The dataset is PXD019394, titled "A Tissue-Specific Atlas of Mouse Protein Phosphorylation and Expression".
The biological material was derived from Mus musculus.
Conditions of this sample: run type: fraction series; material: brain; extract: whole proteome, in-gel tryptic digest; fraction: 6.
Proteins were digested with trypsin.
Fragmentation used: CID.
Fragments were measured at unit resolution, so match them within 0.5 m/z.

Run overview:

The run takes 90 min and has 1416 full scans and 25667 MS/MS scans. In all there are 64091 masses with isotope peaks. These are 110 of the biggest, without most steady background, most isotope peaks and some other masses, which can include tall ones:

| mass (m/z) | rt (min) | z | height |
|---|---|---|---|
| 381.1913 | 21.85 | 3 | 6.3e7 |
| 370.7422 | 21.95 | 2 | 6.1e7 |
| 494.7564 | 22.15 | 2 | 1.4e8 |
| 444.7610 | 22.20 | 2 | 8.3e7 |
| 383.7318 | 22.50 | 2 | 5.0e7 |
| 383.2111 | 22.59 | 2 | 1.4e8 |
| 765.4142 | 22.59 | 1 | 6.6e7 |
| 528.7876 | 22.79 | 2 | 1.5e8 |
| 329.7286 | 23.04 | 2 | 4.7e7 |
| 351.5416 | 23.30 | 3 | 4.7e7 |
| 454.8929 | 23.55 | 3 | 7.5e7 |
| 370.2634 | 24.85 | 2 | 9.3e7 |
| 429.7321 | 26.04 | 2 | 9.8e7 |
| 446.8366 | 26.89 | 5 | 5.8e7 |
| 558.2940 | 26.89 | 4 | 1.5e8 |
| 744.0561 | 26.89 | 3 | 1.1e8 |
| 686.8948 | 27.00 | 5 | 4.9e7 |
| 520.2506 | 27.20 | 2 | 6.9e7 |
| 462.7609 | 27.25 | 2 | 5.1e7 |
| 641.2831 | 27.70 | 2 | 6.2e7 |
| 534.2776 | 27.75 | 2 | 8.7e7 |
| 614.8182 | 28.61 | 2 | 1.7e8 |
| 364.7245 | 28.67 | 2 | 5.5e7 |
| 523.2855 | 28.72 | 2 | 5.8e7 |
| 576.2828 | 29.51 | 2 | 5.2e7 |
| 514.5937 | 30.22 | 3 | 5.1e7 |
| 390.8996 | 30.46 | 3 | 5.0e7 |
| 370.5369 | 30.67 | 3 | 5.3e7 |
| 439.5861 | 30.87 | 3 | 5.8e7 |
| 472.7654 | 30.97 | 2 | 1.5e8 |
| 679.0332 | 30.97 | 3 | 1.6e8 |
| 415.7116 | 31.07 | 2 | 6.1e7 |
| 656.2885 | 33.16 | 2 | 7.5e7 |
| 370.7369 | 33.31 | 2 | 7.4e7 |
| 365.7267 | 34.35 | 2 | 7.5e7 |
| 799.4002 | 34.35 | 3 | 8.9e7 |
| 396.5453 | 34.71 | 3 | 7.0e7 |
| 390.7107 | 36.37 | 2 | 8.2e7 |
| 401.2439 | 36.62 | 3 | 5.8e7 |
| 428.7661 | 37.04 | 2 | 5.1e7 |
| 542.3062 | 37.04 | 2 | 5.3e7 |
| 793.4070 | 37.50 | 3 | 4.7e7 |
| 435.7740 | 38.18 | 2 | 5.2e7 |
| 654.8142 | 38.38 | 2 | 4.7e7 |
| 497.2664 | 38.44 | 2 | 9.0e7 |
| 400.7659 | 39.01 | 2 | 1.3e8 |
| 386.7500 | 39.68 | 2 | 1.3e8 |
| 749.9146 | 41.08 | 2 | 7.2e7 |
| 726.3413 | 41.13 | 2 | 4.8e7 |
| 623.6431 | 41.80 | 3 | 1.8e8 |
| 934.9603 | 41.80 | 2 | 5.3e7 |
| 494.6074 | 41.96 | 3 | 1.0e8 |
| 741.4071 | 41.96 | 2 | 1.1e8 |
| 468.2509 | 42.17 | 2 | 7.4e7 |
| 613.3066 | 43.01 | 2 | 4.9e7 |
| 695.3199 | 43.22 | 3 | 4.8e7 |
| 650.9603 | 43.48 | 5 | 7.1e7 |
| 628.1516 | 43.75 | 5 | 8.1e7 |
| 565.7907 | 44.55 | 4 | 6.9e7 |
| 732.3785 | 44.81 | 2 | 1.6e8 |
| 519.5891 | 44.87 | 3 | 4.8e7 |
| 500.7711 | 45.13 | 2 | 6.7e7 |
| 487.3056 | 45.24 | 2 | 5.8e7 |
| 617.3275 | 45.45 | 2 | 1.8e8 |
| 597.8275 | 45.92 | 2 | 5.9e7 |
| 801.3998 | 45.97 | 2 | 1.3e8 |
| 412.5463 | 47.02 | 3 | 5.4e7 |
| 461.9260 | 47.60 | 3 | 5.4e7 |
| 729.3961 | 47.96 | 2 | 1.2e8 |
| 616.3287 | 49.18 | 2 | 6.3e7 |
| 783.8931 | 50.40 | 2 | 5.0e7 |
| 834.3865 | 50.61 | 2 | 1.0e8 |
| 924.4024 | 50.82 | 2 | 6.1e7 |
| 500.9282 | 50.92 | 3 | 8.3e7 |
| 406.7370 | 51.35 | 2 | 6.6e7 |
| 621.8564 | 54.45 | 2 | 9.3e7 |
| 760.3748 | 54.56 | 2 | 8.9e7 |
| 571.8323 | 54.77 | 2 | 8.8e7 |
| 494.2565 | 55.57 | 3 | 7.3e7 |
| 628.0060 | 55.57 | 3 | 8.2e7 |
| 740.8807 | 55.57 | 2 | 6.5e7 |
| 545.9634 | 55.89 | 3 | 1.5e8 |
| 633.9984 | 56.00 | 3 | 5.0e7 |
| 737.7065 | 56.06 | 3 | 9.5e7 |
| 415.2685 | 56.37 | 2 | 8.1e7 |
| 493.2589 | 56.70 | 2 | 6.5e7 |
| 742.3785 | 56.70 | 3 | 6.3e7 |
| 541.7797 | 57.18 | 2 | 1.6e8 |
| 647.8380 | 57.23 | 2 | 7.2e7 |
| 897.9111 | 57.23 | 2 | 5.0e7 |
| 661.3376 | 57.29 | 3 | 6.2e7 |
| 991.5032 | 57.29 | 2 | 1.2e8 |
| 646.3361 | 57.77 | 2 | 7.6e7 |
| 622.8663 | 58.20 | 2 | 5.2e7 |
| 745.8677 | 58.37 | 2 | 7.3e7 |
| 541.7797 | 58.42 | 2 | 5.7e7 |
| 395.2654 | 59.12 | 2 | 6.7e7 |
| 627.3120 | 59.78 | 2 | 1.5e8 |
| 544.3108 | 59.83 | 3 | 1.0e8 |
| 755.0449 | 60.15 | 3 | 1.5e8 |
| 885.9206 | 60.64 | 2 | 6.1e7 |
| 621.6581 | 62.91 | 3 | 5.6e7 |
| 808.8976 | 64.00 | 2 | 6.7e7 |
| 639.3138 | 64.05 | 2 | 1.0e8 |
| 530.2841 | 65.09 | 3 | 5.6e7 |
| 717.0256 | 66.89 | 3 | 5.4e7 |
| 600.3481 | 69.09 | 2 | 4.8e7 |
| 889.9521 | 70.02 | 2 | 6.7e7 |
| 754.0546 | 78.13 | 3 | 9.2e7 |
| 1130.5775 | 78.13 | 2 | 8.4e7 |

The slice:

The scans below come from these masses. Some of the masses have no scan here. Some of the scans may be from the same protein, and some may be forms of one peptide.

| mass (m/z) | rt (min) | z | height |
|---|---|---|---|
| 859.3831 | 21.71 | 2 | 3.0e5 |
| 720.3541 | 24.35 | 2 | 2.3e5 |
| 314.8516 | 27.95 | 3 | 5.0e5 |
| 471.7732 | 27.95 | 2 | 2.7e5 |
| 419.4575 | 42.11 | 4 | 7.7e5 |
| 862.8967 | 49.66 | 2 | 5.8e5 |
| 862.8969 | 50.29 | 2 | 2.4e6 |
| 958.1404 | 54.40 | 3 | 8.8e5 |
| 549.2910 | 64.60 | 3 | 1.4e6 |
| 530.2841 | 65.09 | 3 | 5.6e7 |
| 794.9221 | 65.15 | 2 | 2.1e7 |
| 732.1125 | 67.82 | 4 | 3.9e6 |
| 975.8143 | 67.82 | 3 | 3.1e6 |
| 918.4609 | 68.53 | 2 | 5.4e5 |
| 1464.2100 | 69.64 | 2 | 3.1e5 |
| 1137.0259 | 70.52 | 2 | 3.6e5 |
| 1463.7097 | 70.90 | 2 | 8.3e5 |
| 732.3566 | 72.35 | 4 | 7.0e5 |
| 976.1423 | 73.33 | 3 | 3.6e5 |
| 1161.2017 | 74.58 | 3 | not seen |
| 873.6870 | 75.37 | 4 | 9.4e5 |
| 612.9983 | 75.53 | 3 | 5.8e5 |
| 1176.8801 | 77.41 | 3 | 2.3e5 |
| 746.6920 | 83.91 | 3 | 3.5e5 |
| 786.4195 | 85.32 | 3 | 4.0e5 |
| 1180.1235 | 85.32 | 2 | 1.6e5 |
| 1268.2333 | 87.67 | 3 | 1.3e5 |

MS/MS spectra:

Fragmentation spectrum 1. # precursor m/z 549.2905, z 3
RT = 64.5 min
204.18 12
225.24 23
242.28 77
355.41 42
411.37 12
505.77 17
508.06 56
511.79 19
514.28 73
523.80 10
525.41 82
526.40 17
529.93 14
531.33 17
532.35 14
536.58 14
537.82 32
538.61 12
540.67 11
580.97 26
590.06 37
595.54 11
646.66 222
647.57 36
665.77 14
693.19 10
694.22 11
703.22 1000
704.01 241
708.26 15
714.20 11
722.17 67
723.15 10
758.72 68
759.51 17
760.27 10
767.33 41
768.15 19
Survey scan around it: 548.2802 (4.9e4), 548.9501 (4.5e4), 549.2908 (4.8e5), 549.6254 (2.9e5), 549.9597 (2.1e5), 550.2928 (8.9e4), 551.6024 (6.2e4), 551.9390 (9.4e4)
Putative peptide: LQLLEPFDKWD[Carbamidomethyl]GK, less likely, 30%; LQLLEPFD[Carbamidomethyl]KWDGK, less likely, 30%; LQLLEPFDK[Carbamidomethyl]WDGK, less likely, 5%
Too few site-determining ions to place the modification firmly.
Source protein: Aconitate hydratase, mitochondrial (Aco2, Q99KI0), if the peptide is right
Interpreted peaks (top candidate): y(11)++ (703.22); y(10)++ (646.66); y(8)++ (525.41); b(2)+ (242.28); b(11)++ (722.17); b(3)+ (355.41); y(9)++ (590.06); y(9)-H2O++ (580.97); b(2)-NH3+ (225.24)

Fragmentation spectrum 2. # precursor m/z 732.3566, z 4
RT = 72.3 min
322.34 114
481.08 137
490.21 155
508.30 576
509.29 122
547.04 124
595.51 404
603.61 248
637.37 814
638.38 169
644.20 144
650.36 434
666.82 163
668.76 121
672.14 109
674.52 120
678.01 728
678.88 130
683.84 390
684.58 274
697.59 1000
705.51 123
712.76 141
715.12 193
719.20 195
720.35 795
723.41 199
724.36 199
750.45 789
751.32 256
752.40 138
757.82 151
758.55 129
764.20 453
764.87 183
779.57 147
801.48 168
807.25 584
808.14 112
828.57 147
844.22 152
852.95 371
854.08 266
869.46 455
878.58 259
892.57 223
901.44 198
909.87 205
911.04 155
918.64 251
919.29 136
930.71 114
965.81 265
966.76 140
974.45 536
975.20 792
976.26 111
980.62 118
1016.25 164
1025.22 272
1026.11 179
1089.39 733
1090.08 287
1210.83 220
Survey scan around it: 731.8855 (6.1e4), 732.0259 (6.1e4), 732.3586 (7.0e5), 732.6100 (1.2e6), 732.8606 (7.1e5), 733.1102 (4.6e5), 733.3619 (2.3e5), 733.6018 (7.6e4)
Putative peptide: HPNGTQETILLN[Deamidated]HTFNETQIEWFR, more likely than not, 70%; HPN[Deamidated]GTQETILLNHTFNETQIEWFR, less likely, 15%
Too few site-determining ions to place the modification firmly.
Source protein: Aconitate hydratase, mitochondrial (Aco2, Q99KI0)
Interpreted peaks (top candidate): y(4)+ (637.37); y(15)++ (975.20); y(5)+ (750.45); b(19)++ (1089.39); b(21)+++ (807.25); y(3)+ (508.30); b(17)++ (974.45); b(22)+++ (869.46); b(20)+++ or b(7)+ (764.20); b(17)+++ or y(15)+++ (650.36); b(18)+++ (683.84); b(15)++ (852.95); b(18)++ (1025.22); y(6)+ (878.58); y(5)+ isotope (751.32); y(14)++ (918.64); y(19)++ (1210.83); y(4)+ isotope (638.38); b(14)++ (779.57); y(3)+ isotope (509.29); y(2)+ (322.34)

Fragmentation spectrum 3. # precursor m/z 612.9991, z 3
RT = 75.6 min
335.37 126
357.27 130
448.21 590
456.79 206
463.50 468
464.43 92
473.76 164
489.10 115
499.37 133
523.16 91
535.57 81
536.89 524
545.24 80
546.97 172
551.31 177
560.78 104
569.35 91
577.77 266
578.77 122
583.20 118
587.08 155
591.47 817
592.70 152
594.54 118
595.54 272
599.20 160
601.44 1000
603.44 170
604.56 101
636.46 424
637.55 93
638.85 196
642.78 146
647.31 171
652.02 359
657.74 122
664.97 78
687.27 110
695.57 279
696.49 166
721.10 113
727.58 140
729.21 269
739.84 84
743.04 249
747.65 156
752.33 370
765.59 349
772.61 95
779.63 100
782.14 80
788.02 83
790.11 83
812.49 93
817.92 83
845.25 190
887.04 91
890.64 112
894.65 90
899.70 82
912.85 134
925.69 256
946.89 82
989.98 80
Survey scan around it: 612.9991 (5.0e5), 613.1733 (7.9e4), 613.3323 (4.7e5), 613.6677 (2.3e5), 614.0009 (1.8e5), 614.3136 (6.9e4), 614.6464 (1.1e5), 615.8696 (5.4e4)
Putative peptide: RPLQFLGLFETSLC[Carbamidomethyl]R, almost certain, 99%
Source protein: Protein zer-1 homolog (Zer1, Q80ZJ6)
Interpreted peaks: b(10)++ (601.44); y(3)+ (448.21); b(9)++ (536.89); b(8)++ (463.50); y(5)+ (636.46); b(13)++ (752.33); b(11)++ (652.02); y(6)+ (765.59); b(12)++ (695.57); b(8)+ (925.69); y(7)++ (456.79); y(2)+ (335.37); b(7)+ (812.49); y(5)+ isotope (637.55); y(4)+ (535.57)

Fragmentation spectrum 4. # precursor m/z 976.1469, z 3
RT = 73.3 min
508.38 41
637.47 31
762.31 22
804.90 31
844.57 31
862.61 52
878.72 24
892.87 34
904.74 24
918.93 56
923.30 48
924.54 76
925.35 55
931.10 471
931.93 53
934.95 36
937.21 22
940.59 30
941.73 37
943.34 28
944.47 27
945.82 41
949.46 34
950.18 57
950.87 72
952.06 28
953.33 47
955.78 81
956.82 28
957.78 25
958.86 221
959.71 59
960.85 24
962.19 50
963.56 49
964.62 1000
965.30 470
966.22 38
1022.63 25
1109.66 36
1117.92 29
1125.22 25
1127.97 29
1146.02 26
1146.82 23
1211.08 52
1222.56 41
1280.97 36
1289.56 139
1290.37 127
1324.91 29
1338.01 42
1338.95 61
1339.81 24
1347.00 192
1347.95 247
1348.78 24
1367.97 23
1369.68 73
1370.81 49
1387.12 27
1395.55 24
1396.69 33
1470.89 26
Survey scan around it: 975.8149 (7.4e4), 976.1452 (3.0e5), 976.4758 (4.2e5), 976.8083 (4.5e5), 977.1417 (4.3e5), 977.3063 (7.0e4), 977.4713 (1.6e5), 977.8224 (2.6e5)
Putative peptide: HPNGTQETILLN[Deamidated]HTFNETQIEWFR, less likely, 20%; HPN[Deamidated]GTQETILLNHTFNETQIEWFR, less likely, 15%; HPNGTQETILLNHTFNETQIEWFR selected as M+1, less likely, 10%
Source protein: Aconitate hydratase, mitochondrial (Aco2, Q99KI0), if the peptide is right
Interpreted peaks (top candidate): b(17)-H2O++ (965.30); y(22)++ (1347.00); y(21)++ (1289.56); y(10)+ (1369.68); y(10)+ isotope (1370.81); y(3)+ (508.38); y(9)+ (1222.56)

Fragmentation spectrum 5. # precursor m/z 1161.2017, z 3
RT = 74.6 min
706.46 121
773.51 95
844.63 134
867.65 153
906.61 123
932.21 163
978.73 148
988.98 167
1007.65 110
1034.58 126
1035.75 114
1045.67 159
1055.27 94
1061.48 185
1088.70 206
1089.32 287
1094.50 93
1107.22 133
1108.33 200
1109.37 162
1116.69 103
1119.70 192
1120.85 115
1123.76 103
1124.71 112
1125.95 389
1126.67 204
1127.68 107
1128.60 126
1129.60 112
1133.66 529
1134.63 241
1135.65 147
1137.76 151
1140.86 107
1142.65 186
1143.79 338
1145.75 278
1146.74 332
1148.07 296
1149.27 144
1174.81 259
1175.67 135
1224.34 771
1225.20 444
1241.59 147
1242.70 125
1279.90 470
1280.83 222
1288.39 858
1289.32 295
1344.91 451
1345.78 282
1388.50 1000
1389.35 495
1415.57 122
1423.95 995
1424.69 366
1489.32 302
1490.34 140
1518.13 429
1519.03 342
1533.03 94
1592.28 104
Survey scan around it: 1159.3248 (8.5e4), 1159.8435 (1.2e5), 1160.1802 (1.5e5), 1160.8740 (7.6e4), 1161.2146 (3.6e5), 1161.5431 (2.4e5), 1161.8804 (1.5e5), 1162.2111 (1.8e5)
Putative peptide: IADFGMASLQ[Deamidated]VGDSLLETSC[Carbamidomethyl]GSPHYAC[Carbamidomethyl]PEVIR, more likely than not, 70%
Source protein: Serine/threonine-protein kinase BRSK2 (Brsk2, Q69Z98), if the peptide is right
Interpreted peaks: y(25)++ (1388.50); y(26)++ (1423.95); y(23)++ (1288.39); y(22)++ (1224.34); y(24)++ (1344.91); y(28)++ (1518.13); y(21)++ (1174.81); y(19)++ (1088.70); y(16)++ (932.21); y(15)++ (867.65); y(10)+ (1241.59); y(7)+ (844.63); y(10)+ isotope (1242.70); b(9)+ (906.61); b(7)+ (706.46); y(8)+ (1007.65); y(31)+++ (1123.76); y(6)+ or y(13)++ (773.51)

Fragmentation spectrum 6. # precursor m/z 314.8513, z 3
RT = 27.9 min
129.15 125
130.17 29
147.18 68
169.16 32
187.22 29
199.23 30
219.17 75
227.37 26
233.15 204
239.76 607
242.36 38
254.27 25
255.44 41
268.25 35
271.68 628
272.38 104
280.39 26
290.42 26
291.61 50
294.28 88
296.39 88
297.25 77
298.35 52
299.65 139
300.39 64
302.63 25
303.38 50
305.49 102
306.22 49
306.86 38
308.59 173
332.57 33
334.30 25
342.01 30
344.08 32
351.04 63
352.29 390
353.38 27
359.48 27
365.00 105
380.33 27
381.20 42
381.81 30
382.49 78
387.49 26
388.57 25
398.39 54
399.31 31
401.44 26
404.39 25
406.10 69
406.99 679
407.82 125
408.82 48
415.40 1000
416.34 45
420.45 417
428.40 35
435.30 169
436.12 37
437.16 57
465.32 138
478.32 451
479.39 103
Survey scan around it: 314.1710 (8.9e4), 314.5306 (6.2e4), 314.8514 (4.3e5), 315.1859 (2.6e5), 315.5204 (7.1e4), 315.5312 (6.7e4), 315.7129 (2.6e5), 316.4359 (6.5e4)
Putative peptide: LTHIPAYK, almost certain, 99%
Source protein: Protein zer-1 homolog (Zer1, Q80ZJ6)
Interpreted peaks: y(7)++ (415.40); y(4)++ (239.76); y(4)+ (478.32); b(3)+ (352.29); b(4)++ (233.15); b(4)+ (465.32); y(1)-H2O+ (129.15); y(6)++ (365.00); y(4)+ isotope (479.39); y(5)++ (296.39); y(1)+ (147.18); y(3)+ (381.20); b(3)+ isotope (353.38)

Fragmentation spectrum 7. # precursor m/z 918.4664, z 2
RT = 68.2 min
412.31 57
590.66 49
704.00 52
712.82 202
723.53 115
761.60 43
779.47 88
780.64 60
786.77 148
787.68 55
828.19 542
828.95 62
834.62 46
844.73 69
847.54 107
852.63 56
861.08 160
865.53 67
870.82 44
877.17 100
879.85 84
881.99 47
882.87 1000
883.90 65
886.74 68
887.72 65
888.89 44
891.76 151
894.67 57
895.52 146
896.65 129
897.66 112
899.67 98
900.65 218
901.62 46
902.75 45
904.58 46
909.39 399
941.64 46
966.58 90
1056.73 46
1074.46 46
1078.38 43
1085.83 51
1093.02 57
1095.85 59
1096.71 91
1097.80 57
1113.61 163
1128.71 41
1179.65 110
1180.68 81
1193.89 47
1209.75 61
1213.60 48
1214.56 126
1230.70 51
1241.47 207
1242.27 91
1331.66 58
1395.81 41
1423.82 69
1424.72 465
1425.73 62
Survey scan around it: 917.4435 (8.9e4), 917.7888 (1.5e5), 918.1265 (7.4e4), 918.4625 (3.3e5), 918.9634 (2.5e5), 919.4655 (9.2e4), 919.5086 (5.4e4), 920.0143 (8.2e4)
Putative peptide: no peptide assigned

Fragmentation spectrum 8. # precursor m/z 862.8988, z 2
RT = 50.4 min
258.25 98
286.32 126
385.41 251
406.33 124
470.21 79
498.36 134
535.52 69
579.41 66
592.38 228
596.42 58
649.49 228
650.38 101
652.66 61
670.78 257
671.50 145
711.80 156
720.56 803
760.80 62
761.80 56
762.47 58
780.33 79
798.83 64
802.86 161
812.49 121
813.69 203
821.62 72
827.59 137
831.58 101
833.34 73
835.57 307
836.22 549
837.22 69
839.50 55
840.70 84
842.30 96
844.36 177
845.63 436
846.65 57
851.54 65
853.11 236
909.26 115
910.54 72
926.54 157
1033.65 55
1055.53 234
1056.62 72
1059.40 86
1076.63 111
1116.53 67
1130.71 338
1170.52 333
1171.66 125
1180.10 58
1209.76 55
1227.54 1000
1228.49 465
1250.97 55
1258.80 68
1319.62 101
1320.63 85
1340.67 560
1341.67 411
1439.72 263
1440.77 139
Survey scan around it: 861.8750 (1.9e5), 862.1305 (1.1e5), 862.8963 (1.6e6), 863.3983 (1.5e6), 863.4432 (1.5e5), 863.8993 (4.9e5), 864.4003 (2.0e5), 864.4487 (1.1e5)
Putative peptide: WVVIGDENYGE[Carbamidomethyl]GSSR, more likely than not, 75%
Source protein: Aconitate hydratase, mitochondrial (Aco2, Q99KI0), if the peptide is right
Interpreted peaks: y(11)+ (1227.54); y(13)++ (720.56); y(12)+ (1340.67); y(11)+ isotope (1228.49); y(12)+ isotope (1341.67); y(10)+ (1170.52); y(13)+ (1439.72); b(3)+ (385.41); y(9)+ (1055.53); y(5)+ (592.38); y(6)+ (649.49); y(8)+ (926.54); y(13)+ isotope (1440.77); b(4)+ (498.36); b(2)+ (286.32); y(10)+ isotope (1171.66); y(4)+ (406.33); y(7)+ (812.49); b(9)+ (1076.63); y(6)+ isotope (650.38); b(11)+ (1319.62); a(2)+ (258.25); b(11)+ isotope (1320.63); y(9)+ isotope (1056.62); b(10)-NH3+ (1116.53)

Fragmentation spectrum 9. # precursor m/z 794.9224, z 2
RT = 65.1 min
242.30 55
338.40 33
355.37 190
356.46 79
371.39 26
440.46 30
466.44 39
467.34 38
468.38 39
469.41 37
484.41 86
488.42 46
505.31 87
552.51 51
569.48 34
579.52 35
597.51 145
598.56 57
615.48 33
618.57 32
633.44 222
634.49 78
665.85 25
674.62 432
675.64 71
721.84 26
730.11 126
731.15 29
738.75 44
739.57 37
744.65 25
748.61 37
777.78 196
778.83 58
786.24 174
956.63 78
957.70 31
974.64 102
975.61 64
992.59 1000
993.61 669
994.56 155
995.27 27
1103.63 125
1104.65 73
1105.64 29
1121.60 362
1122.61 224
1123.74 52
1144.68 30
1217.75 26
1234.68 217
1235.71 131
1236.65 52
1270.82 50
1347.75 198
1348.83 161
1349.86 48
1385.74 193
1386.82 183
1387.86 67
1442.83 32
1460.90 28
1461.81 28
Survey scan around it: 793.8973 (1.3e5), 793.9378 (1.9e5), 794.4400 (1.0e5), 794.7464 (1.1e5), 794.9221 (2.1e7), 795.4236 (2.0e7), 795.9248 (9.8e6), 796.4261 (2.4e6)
Putative peptide: LQLLEPFDKWDGK, almost certain, 99%
Source protein: Aconitate hydratase, mitochondrial (Aco2, Q99KI0)
Interpreted peaks: y(8)+ (992.59); y(8)+ isotope (993.61); y(11)++ (674.62); y(9)+ (1121.60); y(9)+ isotope (1122.61); y(5)+ (633.44); y(10)+ (1234.68); y(11)+ (1347.75); b(11)+ (1385.74); b(3)+ (355.37); b(11)+ isotope (1386.82); p-H2O++ (786.24); y(11)+ isotope (1348.83); b(5)+ (597.51); y(10)+ isotope (1235.71); y(9)-H2O+ (1103.63); y(8)-H2O+ (974.64); y(4)+ (505.31); b(8)+ (956.63); y(5)+ isotope (634.49); b(5)+ isotope (598.56); b(2)+ (242.30); b(10)+ (1270.82); b(4)+ (468.38); b(5)-H2O+ (579.52); a(5)+ (569.48); b(3)-NH3+ (338.40); y(5)-H2O+ (615.48); b(12)+ (1442.83); b(8)+ isotope (957.70); a(4)+ (440.46); y(10)-NH3+ (1217.75)

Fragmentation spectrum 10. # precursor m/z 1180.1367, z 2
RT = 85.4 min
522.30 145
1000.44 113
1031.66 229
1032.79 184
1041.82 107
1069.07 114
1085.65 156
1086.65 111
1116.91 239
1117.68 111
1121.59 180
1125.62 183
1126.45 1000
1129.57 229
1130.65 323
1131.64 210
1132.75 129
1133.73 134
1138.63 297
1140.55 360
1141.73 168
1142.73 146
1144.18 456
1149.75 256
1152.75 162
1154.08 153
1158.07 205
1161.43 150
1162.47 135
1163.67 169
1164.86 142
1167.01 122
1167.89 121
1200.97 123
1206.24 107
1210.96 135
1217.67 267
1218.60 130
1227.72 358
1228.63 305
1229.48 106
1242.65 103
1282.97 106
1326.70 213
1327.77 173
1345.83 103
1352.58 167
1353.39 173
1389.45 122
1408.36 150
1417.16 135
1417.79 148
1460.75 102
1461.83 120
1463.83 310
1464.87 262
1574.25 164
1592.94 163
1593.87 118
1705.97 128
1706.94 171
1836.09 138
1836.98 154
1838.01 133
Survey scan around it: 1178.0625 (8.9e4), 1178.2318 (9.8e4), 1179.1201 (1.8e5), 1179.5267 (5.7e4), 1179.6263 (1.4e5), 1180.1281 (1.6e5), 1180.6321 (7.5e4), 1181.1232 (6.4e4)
Putative peptide: YLYLVLEHVSGGELFDYLVK selected as M+2, almost certain, 99%
Source protein: Serine/threonine-protein kinase BRSK2 (Brsk2, Q69Z98) (or a close relative)
Interpreted peaks: y(10)+ (1140.55); y(11)+ (1227.72); b(9)+ (1130.65); y(13)+ (1463.83); y(11)+ isotope (1228.63); b(10)+ (1217.67); y(13)+ isotope (1464.87); b(8)+ (1031.66); y(12)+ (1326.70); b(9)+ isotope (1131.64); b(8)+ isotope (1032.79); y(12)+ isotope (1327.77); y(10)+ isotope (1141.73); y(14)+ (1592.94); b(16)+ isotope (1836.98); y(4)+ (522.30); b(16)+ (1836.09); b(10)+ isotope (1218.60); y(15)+ (1705.97); y(14)+ isotope (1593.87); b(13)+ (1460.75)

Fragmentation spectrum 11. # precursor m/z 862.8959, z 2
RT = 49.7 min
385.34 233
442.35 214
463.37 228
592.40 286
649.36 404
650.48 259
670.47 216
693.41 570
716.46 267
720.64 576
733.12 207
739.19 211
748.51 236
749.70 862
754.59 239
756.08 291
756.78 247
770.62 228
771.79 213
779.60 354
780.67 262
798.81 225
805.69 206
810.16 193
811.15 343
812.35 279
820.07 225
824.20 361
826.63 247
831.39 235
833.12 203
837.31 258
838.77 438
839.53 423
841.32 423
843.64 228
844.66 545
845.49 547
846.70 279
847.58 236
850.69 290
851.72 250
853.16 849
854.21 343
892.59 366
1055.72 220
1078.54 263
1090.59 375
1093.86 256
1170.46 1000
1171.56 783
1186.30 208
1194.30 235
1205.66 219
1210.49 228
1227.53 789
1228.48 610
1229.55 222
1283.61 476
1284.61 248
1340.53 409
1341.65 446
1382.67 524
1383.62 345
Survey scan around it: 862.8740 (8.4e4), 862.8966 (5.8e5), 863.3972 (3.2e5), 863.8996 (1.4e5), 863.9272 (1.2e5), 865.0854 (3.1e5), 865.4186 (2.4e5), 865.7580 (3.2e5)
Putative peptide: WVVIGDENYGE[Carbamidomethyl]GSSR, about even, 50%
Source protein: Aconitate hydratase, mitochondrial (Aco2, Q99KI0), if the peptide is right
Interpreted peaks: y(10)+ (1170.46); y(11)+ (1227.53); y(10)+ isotope (1171.56); y(11)+ isotope (1228.48); y(13)++ (720.64); y(12)+ (1340.53); y(6)+ (649.36); y(5)+ (592.40); b(3)+ (385.34); y(11)-NH3+ (1210.49); b(6)+ (670.47)

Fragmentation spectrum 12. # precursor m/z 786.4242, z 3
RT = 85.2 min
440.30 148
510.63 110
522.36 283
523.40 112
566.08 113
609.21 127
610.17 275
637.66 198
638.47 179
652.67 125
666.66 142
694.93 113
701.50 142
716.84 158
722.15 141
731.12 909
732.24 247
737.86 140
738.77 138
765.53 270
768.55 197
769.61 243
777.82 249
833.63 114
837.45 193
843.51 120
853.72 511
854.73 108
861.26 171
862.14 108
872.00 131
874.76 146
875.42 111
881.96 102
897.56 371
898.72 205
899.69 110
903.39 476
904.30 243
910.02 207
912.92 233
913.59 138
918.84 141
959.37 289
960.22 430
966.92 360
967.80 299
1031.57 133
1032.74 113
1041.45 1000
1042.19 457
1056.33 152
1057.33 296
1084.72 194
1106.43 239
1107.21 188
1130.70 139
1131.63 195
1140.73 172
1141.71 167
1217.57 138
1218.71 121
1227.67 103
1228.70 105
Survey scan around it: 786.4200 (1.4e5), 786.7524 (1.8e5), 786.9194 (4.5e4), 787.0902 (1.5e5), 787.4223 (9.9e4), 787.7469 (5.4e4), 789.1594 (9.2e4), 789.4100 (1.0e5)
Putative peptide: YLYLVLEHVSGGELFDYLVK, highly likely, 90%
Source protein: Serine/threonine-protein kinase BRSK2 (Brsk2, Q69Z98) (or a close relative)
Interpreted peaks: y(18)++ (1041.45); b(13)++ (731.12); y(15)++ (853.72); y(16)++ (903.39); y(7)+ (897.56); y(4)+ (522.36); b(6)+ (765.53); b(19)++ (1106.43); y(7)+ isotope (898.72); y(10)+ (1140.73); b(15)++ (861.26); b(3)+ (440.30); b(12)++ (666.66); b(16)++ (918.84); b(9)+ (1130.70); b(10)+ (1217.57); b(8)+ (1031.57); b(10)+ isotope (1218.71); b(9)++ (566.08); y(4)+ isotope (523.40); y(11)+ (1227.67)

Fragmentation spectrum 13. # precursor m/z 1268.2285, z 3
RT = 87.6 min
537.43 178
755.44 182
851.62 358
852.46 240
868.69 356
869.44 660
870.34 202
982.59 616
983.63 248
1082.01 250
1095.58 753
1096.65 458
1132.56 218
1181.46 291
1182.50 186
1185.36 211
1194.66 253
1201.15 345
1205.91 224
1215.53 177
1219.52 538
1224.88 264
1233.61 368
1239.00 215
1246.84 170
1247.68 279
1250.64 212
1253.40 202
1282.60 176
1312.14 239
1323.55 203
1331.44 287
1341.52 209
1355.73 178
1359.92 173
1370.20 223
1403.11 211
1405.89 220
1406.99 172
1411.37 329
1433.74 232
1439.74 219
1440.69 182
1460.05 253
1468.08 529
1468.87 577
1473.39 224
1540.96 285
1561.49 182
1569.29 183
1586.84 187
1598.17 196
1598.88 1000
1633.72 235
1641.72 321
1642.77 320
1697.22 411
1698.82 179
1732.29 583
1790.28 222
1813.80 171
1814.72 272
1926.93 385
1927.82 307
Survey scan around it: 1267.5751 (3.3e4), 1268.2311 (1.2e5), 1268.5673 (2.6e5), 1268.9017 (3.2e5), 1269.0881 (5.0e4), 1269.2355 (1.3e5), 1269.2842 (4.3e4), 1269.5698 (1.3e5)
Putative peptide: NILPDEGEPTDEETTGDISDSMDFVLLNFAEM[Oxidation]NK, almost certain, 99%
Source protein: Vacuolar protein sorting-associated protein 35 (Vps35, Q9EQH3)
Interpreted peaks: y(9)+ (1095.58); y(7)+ (869.44); y(8)+ (982.59); y(26)++ or b(27)++ (1468.08); y(9)+ isotope (1096.65); b(18)+ (1926.93); b(8)+ (868.69); b(26)++ (1411.37); b(15)+ (1641.72); b(15)+ isotope (1642.77); b(18)+ isotope (1927.82); b(11)+ (1181.46); b(14)+ (1540.96); y(10)+ (1194.66); y(8)+ isotope (983.63); b(30)++ (1633.72); b(13)+ or y(12)-NH3+ (1439.74); y(11)+ (1341.52); y(7)+ isotope (870.34); b(29)++ (1598.17); b(11)+ isotope (1182.50); y(6)+ (755.44); y(28)++ (1561.49); b(16)+ (1698.82); y(4)+ (537.43); a(12)+ (1282.60); b(17)+ (1813.80)

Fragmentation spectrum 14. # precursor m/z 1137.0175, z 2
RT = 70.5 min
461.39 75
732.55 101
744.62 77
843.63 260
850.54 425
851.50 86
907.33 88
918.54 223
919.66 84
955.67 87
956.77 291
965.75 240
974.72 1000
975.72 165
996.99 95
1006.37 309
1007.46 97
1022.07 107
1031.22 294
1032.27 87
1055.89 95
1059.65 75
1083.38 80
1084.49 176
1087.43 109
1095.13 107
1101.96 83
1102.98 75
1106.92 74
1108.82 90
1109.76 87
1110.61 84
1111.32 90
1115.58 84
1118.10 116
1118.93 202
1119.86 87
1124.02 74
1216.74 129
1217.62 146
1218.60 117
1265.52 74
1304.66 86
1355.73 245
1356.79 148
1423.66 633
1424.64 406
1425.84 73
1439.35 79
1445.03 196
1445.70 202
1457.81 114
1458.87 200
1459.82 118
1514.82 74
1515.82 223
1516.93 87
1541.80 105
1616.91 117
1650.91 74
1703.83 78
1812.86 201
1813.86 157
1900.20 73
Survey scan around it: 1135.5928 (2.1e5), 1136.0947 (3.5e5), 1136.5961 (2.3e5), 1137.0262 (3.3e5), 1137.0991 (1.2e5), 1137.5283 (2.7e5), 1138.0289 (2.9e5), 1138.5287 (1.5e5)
Putative peptide: HFQFTAWPDHGVPEYPTPF, more likely than not, 65%
Source protein: Receptor-type tyrosine-protein phosphatase S (Ptprs, B0V2N1), if the peptide is right
Interpreted peaks: b(12)+ (1423.66); y(7)+ (850.54); b(12)+ isotope (1424.64); y(9)+ (1006.37); y(12)+ (1355.73); b(7)+ (918.54); b(15)+ (1812.86); b(15)+ isotope (1813.86); y(12)+ isotope (1356.79); y(13)+ (1541.80); b(6)+ (732.55); y(9)+ isotope (1007.46); b(16)++ (955.67); y(7)+ isotope (851.50); b(7)+ isotope (919.66); y(4)+ (461.39); y(18)-H2O++ (1059.65)

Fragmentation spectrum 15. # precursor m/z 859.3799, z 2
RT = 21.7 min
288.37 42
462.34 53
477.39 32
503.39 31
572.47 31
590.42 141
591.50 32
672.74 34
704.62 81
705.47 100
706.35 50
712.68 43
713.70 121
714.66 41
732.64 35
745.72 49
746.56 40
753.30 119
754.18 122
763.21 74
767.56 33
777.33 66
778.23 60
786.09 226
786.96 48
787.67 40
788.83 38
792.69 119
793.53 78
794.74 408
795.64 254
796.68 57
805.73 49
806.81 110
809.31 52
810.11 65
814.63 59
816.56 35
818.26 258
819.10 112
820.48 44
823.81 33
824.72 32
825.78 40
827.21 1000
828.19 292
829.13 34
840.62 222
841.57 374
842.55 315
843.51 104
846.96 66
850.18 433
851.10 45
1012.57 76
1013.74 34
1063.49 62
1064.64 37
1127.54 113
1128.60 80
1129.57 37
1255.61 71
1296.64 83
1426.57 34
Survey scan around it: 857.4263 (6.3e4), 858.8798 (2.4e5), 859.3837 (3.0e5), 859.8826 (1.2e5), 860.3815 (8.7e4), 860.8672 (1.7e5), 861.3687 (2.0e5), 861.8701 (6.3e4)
Putative peptide: YKENSQM[Oxidation]DDKWEK selected as M+1, almost certain, 99%
Source protein: Vacuolar protein sorting-associated protein 35 (Vps35, Q9EQH3)
Interpreted peaks: p-H2O++ (850.18); b(12)++ (786.09); y(4)+ (590.42); y(11)++ (713.70); b(9)+ (1127.54); y(5)+ (705.47); y(10)+ (1296.64); y(11)-H2O++ (704.62); b(9)+ isotope (1128.60); b(8)+ (1012.57); b(10)+ (1255.61); y(3)+ (462.34); y(5)+ isotope (706.35); y(6)+ (820.48); b(8)+ isotope (1013.74); y(4)+ isotope (591.50); y(4)-H2O+ (572.47)

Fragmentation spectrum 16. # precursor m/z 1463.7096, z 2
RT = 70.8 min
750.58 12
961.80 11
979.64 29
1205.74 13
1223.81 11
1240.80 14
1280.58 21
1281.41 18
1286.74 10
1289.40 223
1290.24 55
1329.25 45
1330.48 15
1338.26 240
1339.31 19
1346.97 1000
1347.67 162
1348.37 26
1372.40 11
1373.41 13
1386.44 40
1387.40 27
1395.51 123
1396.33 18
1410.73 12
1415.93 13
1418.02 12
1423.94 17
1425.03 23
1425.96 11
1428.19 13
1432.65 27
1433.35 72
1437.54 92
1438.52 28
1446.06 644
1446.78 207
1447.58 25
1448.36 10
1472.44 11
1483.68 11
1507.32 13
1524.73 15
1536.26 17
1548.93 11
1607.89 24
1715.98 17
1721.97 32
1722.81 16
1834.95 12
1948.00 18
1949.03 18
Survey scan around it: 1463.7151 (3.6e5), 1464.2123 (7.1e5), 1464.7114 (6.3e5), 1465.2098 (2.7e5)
Putative peptide: HPN[Deamidated]GTQETILLNHTFNETQIEWFR, more likely than not, 70%
Source protein: Aconitate hydratase, mitochondrial (Aco2, Q99KI0), if the peptide is right
Interpreted peaks: y(22)++ (1346.97); y(21)++ (1289.40); y(23)++ (1395.51); y(23)-H2O++ (1386.44); y(13)+ (1721.97); y(12)+ (1607.89); y(13)+ isotope (1722.81)

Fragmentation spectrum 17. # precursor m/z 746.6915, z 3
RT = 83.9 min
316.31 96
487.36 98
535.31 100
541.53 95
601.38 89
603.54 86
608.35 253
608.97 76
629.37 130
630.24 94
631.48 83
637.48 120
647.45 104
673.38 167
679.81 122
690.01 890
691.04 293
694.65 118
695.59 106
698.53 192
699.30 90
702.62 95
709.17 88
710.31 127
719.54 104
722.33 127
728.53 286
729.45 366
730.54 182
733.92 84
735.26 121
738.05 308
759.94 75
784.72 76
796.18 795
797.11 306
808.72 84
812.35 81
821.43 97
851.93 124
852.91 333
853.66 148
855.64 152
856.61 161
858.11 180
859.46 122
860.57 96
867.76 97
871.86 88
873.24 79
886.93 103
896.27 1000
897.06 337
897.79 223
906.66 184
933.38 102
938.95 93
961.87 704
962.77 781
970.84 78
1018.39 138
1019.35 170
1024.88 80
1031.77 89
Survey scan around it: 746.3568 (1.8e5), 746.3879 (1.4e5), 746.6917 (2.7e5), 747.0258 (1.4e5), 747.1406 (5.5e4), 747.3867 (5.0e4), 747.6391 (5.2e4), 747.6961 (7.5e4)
Putative peptide: DSLMSLVLYNMDLSDDHIR selected as M+1, more likely than not, 65%; DSLMSLVLYN[Deamidated]MDLSDDHIR, less likely, 30%
Deamidation and a 13C precursor both add about 1 Da.
Source protein: Protein zer-1 homolog (Zer1, Q80ZJ6)
Interpreted peaks (top candidate): y(15)++ (896.27); y(11)++ (690.01); y(13)++ (796.18); y(16)++ (961.87); y(14)++ (852.91); y(10)++ (608.35); y(17)++ (1018.39); b(6)-H2O+ (629.37); b(8)+ (859.46); b(6)+ (647.45); b(3)+ (316.31)

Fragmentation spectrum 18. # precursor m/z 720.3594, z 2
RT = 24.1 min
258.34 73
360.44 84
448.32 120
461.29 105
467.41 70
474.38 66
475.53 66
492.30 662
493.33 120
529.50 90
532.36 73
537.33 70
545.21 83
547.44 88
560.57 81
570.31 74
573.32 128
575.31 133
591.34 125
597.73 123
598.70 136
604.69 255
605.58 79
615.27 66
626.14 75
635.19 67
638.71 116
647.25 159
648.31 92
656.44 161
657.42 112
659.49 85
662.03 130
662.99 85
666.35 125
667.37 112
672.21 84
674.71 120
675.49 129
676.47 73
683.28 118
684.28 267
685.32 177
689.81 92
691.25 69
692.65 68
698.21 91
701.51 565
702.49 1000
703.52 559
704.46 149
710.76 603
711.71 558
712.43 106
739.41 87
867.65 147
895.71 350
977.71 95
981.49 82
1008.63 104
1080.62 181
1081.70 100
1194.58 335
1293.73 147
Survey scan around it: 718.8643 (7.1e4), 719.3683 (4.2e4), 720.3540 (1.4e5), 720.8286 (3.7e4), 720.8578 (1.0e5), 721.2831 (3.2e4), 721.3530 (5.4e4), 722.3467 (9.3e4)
Putative peptide: AC[Carbamidomethyl]AELH[Carbamidomethyl]QNVNVK, highly likely, 90%
Source protein: Vacuolar protein sorting-associated protein 35 (Vps35, Q9EQH3)
Interpreted peaks: y(6)+ (701.51); y(7)+ (895.71); b(10)+ (1194.58); b(9)+ (1080.62); b(7)+ (867.65); b(11)+ (1293.73); y(5)+ (573.32); y(7)++ (448.32); y(8)+ (1008.63); b(9)+ isotope (1081.70); b(6)+ (739.41); y(3)+ (360.44); b(5)+ (545.21); b(8)+ (981.49)

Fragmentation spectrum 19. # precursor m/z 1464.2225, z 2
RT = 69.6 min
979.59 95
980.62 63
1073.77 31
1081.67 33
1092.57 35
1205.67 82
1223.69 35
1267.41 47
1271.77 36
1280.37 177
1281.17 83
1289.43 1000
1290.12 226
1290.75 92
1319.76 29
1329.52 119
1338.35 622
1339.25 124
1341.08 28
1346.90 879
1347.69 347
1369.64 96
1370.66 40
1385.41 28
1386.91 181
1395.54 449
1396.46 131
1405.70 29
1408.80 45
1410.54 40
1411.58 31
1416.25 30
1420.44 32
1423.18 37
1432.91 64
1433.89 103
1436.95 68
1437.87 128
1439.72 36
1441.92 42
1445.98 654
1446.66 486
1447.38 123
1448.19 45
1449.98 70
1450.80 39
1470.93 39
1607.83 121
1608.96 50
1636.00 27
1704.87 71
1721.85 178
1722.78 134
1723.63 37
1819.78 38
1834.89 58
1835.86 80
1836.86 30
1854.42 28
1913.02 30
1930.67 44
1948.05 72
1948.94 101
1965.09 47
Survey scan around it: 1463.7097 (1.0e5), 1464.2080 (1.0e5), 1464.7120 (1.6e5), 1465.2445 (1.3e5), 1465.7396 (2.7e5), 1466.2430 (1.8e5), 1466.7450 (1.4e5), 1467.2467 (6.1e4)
Putative peptide: HPN[Deamidated]GTQETILLNHTFNETQIEWFR selected as M+1, highly likely, 85%
Source protein: Aconitate hydratase, mitochondrial (Aco2, Q99KI0)
Interpreted peaks: y(21)++ (1289.43); y(22)++ (1346.90); y(23)++ (1395.54); y(13)+ (1721.85); y(21)-H2O++ (1280.37); y(13)+ isotope (1722.78); y(12)+ (1607.83); y(10)+ (1369.64); y(7)+ or b(9)+ (979.59); b(11)+ (1205.67); y(14)+ isotope (1835.86); y(14)+ (1834.89); y(12)+ isotope (1608.96); y(10)+ isotope (1370.66); b(13)-NH3+ (1439.72); b(10)+ (1092.57); y(17)++ (1081.67); b(12)+ (1319.76)

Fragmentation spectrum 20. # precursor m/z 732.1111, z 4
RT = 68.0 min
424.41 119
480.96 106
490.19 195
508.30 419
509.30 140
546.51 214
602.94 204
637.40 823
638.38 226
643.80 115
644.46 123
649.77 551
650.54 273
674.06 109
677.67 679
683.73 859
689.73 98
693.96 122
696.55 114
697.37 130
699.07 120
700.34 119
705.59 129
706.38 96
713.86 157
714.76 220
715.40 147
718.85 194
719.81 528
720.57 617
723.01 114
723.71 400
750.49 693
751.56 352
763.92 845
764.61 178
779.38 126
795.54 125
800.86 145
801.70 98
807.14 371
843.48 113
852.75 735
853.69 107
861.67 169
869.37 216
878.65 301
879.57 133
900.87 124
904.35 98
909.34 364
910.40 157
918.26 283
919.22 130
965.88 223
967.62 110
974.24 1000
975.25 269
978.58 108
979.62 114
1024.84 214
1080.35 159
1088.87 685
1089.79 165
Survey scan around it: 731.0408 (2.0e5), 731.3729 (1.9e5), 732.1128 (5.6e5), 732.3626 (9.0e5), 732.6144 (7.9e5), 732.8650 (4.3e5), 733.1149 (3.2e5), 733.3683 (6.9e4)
Putative peptide: HPNGTQETILLNHTFNETQIEWFR, almost certain, 99%
Source protein: Aconitate hydratase, mitochondrial (Aco2, Q99KI0)
Interpreted peaks: b(17)++ (974.24); b(18)+++ (683.73); b(20)+++ (763.92); y(4)+ (637.40); b(15)++ (852.75); y(5)+ (750.49); b(19)++ (1088.87); y(3)+ (508.30); b(21)+++ or y(19)+++ (807.14); y(5)+ isotope (751.56); y(6)+ (878.65); y(14)++ (918.26); y(4)+ isotope (638.38); b(10)++ (546.51); b(18)++ (1024.84); b(11)++ (602.94); y(13)++ (861.67); y(3)+ isotope (509.30); y(6)+ isotope (879.57); y(7)+ (979.62); b(9)+ (978.58)

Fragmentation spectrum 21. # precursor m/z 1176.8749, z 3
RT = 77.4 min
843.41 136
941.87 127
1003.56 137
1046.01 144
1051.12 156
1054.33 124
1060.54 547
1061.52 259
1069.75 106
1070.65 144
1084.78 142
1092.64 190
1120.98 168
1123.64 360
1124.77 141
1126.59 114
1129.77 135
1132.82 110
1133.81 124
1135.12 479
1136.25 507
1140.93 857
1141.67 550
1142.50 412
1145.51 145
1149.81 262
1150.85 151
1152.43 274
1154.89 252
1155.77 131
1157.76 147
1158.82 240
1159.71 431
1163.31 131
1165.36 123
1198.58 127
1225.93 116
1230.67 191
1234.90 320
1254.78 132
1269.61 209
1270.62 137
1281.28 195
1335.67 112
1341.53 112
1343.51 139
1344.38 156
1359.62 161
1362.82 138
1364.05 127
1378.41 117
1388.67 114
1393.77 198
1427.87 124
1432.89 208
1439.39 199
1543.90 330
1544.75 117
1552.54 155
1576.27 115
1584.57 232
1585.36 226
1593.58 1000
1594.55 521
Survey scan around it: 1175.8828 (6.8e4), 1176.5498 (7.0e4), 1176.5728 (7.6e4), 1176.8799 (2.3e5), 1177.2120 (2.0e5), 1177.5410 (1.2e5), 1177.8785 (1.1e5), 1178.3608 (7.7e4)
Putative peptide: NYM[Oxidation]VQTEDQ[Deamidated]YGFIHEALLEAVGC[Carbamidomethyl]GNTEVPAR, about even, 40%; N[Deamidated]YM[Oxidation]VQTEDQYGFIHEALLEAVGC[Carbamidomethyl]GNTEVPAR, less likely, 5%; NYM[Oxidation]VQ[Deamidated]TEDQYGFIHEALLEAVGC[Carbamidomethyl]GNTEVPAR, less likely, 5%
Too few site-determining ions to place the modification firmly.
Source protein: Receptor-type tyrosine-protein phosphatase S (Ptprs, B0V2N1), if the peptide is right
Interpreted peaks (top candidate): b(28)++ (1593.58); y(10)+ (1060.54); y(11)+ (1159.71); y(28)-H2O++ or b(27)++ (1543.90); b(21)++ (1234.90); y(10)+ isotope (1061.52); y(26)++ (1439.39); y(12)+ (1230.67); y(21)++ (1120.98); y(13)+ (1359.62); y(9)+ (1003.56); y(8)+ (843.41); y(25)++ (1388.67); b(9)+ (1126.59)

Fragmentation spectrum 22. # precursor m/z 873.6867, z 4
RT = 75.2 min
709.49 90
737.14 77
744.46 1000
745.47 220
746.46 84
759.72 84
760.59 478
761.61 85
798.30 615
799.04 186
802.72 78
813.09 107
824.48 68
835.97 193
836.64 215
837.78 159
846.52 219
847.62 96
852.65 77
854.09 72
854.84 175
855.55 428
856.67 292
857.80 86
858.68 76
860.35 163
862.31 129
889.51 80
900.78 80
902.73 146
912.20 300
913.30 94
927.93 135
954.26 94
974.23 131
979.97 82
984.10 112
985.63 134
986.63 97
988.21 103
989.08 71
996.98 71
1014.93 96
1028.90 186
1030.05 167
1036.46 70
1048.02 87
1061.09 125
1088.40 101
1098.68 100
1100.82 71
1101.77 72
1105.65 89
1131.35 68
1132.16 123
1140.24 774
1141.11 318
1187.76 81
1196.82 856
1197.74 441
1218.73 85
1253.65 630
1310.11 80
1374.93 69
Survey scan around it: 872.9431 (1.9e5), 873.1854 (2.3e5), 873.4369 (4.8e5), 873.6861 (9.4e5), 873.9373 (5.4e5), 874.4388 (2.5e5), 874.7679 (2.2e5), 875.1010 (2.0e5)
Putative peptide: VLHPPPDQEN[Deamidated]VQYADLDFEAILLQPSNSPDK selected as M+1, about even, 45%; VLHPPPDQENVQYADLDFEAILLQPSNSPDK selected as M+2, less likely, 20%; VLHPPPDQ[Deamidated]ENVQYADLDFEAILLQPSNSPDK selected as M+1, less likely, 10%; VLHPPPDQENVQ[Deamidated]YADLDFEAILLQPSNSPDK selected as M+1, less likely, 10%
Deamidation and a 13C precursor both add about 1 Da.
Source protein: Acylamino-acid-releasing enzyme (Apeh, Q8R146)
Interpreted peaks (top candidate): y(7)+ (744.46); b(21)++ (1196.82); b(20)++ (1140.24); b(22)++ (1253.65); y(7)+ isotope (745.47); y(9)+ (985.63); y(10)+ (1098.68); y(9)+ isotope (986.63); b(23)++ (1310.11)

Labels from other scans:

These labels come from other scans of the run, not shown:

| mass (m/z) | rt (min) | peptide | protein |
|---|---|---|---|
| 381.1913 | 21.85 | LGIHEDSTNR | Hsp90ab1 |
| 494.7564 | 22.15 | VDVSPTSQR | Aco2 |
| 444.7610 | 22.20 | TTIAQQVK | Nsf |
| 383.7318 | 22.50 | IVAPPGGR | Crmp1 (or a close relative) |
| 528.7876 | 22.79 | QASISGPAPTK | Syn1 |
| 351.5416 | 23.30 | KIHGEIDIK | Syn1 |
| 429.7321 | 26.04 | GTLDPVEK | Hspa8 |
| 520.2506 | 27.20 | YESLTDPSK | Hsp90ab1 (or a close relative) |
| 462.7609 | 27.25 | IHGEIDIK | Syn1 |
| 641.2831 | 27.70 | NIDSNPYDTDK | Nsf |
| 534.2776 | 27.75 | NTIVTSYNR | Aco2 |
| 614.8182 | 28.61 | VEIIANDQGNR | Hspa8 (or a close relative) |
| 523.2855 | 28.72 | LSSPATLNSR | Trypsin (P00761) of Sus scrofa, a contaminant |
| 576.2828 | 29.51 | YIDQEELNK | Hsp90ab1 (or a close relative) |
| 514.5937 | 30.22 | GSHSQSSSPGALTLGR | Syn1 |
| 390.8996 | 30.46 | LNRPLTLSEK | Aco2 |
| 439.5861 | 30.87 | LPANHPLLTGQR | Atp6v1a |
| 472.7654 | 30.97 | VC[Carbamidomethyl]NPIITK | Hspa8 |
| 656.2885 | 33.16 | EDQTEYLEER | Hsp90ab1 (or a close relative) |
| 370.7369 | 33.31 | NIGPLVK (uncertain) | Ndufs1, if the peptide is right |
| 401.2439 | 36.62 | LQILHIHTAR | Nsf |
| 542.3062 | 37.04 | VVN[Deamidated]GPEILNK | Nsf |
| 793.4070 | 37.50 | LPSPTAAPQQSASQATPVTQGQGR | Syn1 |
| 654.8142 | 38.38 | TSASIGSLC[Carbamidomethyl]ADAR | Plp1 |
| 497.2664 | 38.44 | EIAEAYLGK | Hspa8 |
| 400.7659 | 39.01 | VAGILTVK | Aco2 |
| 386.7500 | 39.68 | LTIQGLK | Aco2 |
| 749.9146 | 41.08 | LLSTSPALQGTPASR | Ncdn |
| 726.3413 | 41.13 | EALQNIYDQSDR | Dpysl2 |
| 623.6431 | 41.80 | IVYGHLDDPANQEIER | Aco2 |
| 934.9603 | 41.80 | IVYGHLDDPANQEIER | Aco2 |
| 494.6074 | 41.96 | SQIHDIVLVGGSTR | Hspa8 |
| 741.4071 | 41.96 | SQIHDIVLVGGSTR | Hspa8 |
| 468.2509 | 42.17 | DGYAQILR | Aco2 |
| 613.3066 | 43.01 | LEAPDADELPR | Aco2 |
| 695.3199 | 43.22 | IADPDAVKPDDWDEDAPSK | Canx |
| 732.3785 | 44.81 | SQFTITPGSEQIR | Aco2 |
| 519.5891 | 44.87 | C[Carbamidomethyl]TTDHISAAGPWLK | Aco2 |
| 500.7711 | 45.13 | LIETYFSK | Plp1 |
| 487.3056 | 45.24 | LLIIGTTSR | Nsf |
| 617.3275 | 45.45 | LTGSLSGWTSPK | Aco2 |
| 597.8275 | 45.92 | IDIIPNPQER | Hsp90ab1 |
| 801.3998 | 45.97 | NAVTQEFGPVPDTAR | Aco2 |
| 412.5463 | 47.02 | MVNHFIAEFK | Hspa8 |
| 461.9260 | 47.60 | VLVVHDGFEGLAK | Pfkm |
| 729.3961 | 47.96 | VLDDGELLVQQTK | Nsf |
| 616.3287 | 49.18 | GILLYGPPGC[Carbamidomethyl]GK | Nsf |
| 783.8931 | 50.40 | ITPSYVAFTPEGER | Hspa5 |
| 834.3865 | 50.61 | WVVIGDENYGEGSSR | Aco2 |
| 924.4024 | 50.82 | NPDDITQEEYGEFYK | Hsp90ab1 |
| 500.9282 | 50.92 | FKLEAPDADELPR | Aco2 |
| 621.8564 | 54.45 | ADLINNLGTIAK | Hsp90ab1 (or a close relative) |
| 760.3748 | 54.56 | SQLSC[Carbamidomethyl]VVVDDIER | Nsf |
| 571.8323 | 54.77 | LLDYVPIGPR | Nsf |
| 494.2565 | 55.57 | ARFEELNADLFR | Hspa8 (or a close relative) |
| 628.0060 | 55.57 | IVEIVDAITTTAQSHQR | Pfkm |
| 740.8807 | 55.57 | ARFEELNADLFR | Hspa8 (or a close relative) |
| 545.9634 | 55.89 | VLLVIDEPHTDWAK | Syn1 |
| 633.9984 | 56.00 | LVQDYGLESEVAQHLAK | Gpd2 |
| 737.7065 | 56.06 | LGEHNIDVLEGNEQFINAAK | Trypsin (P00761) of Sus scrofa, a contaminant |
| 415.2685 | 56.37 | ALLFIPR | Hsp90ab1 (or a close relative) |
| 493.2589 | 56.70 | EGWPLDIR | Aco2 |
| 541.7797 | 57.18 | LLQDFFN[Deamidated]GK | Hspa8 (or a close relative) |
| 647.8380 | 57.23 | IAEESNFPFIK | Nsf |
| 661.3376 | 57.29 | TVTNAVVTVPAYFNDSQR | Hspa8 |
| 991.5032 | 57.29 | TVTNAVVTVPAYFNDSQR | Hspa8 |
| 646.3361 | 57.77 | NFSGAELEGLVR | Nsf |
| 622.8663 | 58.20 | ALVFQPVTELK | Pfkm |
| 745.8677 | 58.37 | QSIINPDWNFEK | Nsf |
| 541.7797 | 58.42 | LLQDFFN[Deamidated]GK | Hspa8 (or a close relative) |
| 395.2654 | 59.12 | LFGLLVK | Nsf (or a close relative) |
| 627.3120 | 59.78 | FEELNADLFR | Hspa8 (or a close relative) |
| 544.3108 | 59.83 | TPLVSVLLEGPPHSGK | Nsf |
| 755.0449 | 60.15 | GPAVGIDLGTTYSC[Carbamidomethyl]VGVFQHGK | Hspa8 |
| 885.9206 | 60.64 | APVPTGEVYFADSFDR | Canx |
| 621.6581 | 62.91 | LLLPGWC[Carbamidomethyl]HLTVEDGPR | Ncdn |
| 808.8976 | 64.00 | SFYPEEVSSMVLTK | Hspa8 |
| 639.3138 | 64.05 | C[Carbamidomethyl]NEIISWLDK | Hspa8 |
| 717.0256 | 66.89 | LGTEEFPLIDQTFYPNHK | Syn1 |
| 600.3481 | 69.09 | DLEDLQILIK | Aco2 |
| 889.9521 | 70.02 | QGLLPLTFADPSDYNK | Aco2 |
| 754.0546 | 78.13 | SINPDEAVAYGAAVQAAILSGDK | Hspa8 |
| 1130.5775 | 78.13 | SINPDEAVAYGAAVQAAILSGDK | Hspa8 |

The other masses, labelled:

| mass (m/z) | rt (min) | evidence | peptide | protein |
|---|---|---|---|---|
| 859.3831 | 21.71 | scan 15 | YKENSQM[Oxidation]DDKWEK selected as M+1 | Vps35 |
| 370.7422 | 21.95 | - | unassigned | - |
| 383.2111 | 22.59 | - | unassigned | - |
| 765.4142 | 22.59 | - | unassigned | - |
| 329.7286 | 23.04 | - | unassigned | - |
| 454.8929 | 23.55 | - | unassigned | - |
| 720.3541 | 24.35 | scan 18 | AC[Carbamidomethyl]AELH[Carbamidomethyl]QNVNVK | Vps35 |
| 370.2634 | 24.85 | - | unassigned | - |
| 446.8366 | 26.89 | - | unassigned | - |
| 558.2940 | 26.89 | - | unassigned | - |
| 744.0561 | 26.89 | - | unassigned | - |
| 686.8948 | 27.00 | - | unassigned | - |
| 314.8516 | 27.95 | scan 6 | LTHIPAYK | Zer1 |
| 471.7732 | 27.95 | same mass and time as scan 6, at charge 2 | LTHIPAYK | Zer1 |
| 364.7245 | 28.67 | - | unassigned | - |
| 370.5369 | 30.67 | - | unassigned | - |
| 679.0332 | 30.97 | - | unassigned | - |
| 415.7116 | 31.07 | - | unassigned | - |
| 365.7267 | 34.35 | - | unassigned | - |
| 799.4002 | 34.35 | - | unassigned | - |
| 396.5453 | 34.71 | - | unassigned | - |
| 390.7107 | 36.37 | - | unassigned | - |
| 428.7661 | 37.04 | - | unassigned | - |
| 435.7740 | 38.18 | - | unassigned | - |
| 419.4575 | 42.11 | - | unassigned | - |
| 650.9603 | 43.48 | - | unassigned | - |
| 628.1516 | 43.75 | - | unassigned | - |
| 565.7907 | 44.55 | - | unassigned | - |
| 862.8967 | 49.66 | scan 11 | WVVIGDENYGE[Carbamidomethyl]GSSR (only a guess) | Aco2, if the peptide is right |
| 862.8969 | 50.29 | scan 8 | WVVIGDENYGE[Carbamidomethyl]GSSR (uncertain) | Aco2, if the peptide is right |
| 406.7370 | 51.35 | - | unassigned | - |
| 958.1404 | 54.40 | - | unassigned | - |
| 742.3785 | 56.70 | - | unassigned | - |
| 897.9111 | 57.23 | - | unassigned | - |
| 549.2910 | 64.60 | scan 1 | LQLLEPFDKWD[Carbamidomethyl]GK (only a guess) | Aco2, if the peptide is right |
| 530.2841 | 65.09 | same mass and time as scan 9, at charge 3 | LQLLEPFDKWDGK | Aco2 |
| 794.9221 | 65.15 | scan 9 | LQLLEPFDKWDGK | Aco2 |
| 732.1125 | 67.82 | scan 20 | HPNGTQETILLNHTFNETQIEWFR | Aco2 |
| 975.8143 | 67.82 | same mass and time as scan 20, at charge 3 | HPNGTQETILLNHTFNETQIEWFR | Aco2 |
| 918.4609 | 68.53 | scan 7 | unassigned | - |
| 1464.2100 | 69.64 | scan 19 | HPN[Deamidated]GTQETILLNHTFNETQIEWFR selected as M+1 | Aco2 |
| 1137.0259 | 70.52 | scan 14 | HFQFTAWPDHGVPEYPTPF (uncertain) | Ptprs, if the peptide is right |
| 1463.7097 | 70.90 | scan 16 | HPN[Deamidated]GTQETILLNHTFNETQIEWFR (uncertain) | Aco2, if the peptide is right |
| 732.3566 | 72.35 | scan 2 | HPNGTQETILLN[Deamidated]HTFNETQIEWFR (site uncertain) | Aco2 |
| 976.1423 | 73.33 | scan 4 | HPNGTQETILLN[Deamidated]HTFNETQIEWFR (only a guess) | Aco2, if the peptide is right |
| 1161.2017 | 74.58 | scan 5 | IADFGMASLQ[Deamidated]VGDSLLETSC[Carbamidomethyl]GSPHYAC[Carbamidomethyl]PEVIR (uncertain) | Brsk2, if the peptide is right |
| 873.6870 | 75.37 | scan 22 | VLHPPPDQEN[Deamidated]VQYADLDFEAILLQPSNSPDK selected as M+1 (uncertain) | Apeh |
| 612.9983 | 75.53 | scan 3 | RPLQFLGLFETSLC[Carbamidomethyl]R | Zer1 |
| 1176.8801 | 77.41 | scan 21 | NYM[Oxidation]VQTEDQ[Deamidated]YGFIHEALLEAVGC[Carbamidomethyl]GNTEVPAR (only a guess) | Ptprs, if the peptide is right |
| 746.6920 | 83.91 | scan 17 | DSLMSLVLYNMDLSDDHIR selected as M+1 (uncertain) | Zer1 |
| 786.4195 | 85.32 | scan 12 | YLYLVLEHVSGGELFDYLVK | Brsk2 (or a close relative) |
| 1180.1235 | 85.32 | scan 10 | YLYLVLEHVSGGELFDYLVK selected as M+2 | Brsk2 (or a close relative) |
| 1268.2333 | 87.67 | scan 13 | NILPDEGEPTDEETTGDISDSMDFVLLNFAEM[Oxidation]NK | Vps35 |

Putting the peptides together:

- Scans 2, 9, 19 and 20: 2 peptides of Aconitate hydratase, mitochondrial (Aco2, Q99KI0). These scans cover residues 565-577 and 744-767 of its 780 residues. Scans 1, 4, 8, 11 and 16 may belong here too.
- Scans 3, 6 and 17: 3 peptides of Protein zer-1 homolog (Zer1, Q80ZJ6). These scans cover residues 222-240 and 337-359 of its 779 residues.
- Scans 13, 15 and 18: 3 peptides of Vacuolar protein sorting-associated protein 35 (Vps35, Q9EQH3). These scans cover residues 159-192, 285-296 and 543-555 of its 796 residues.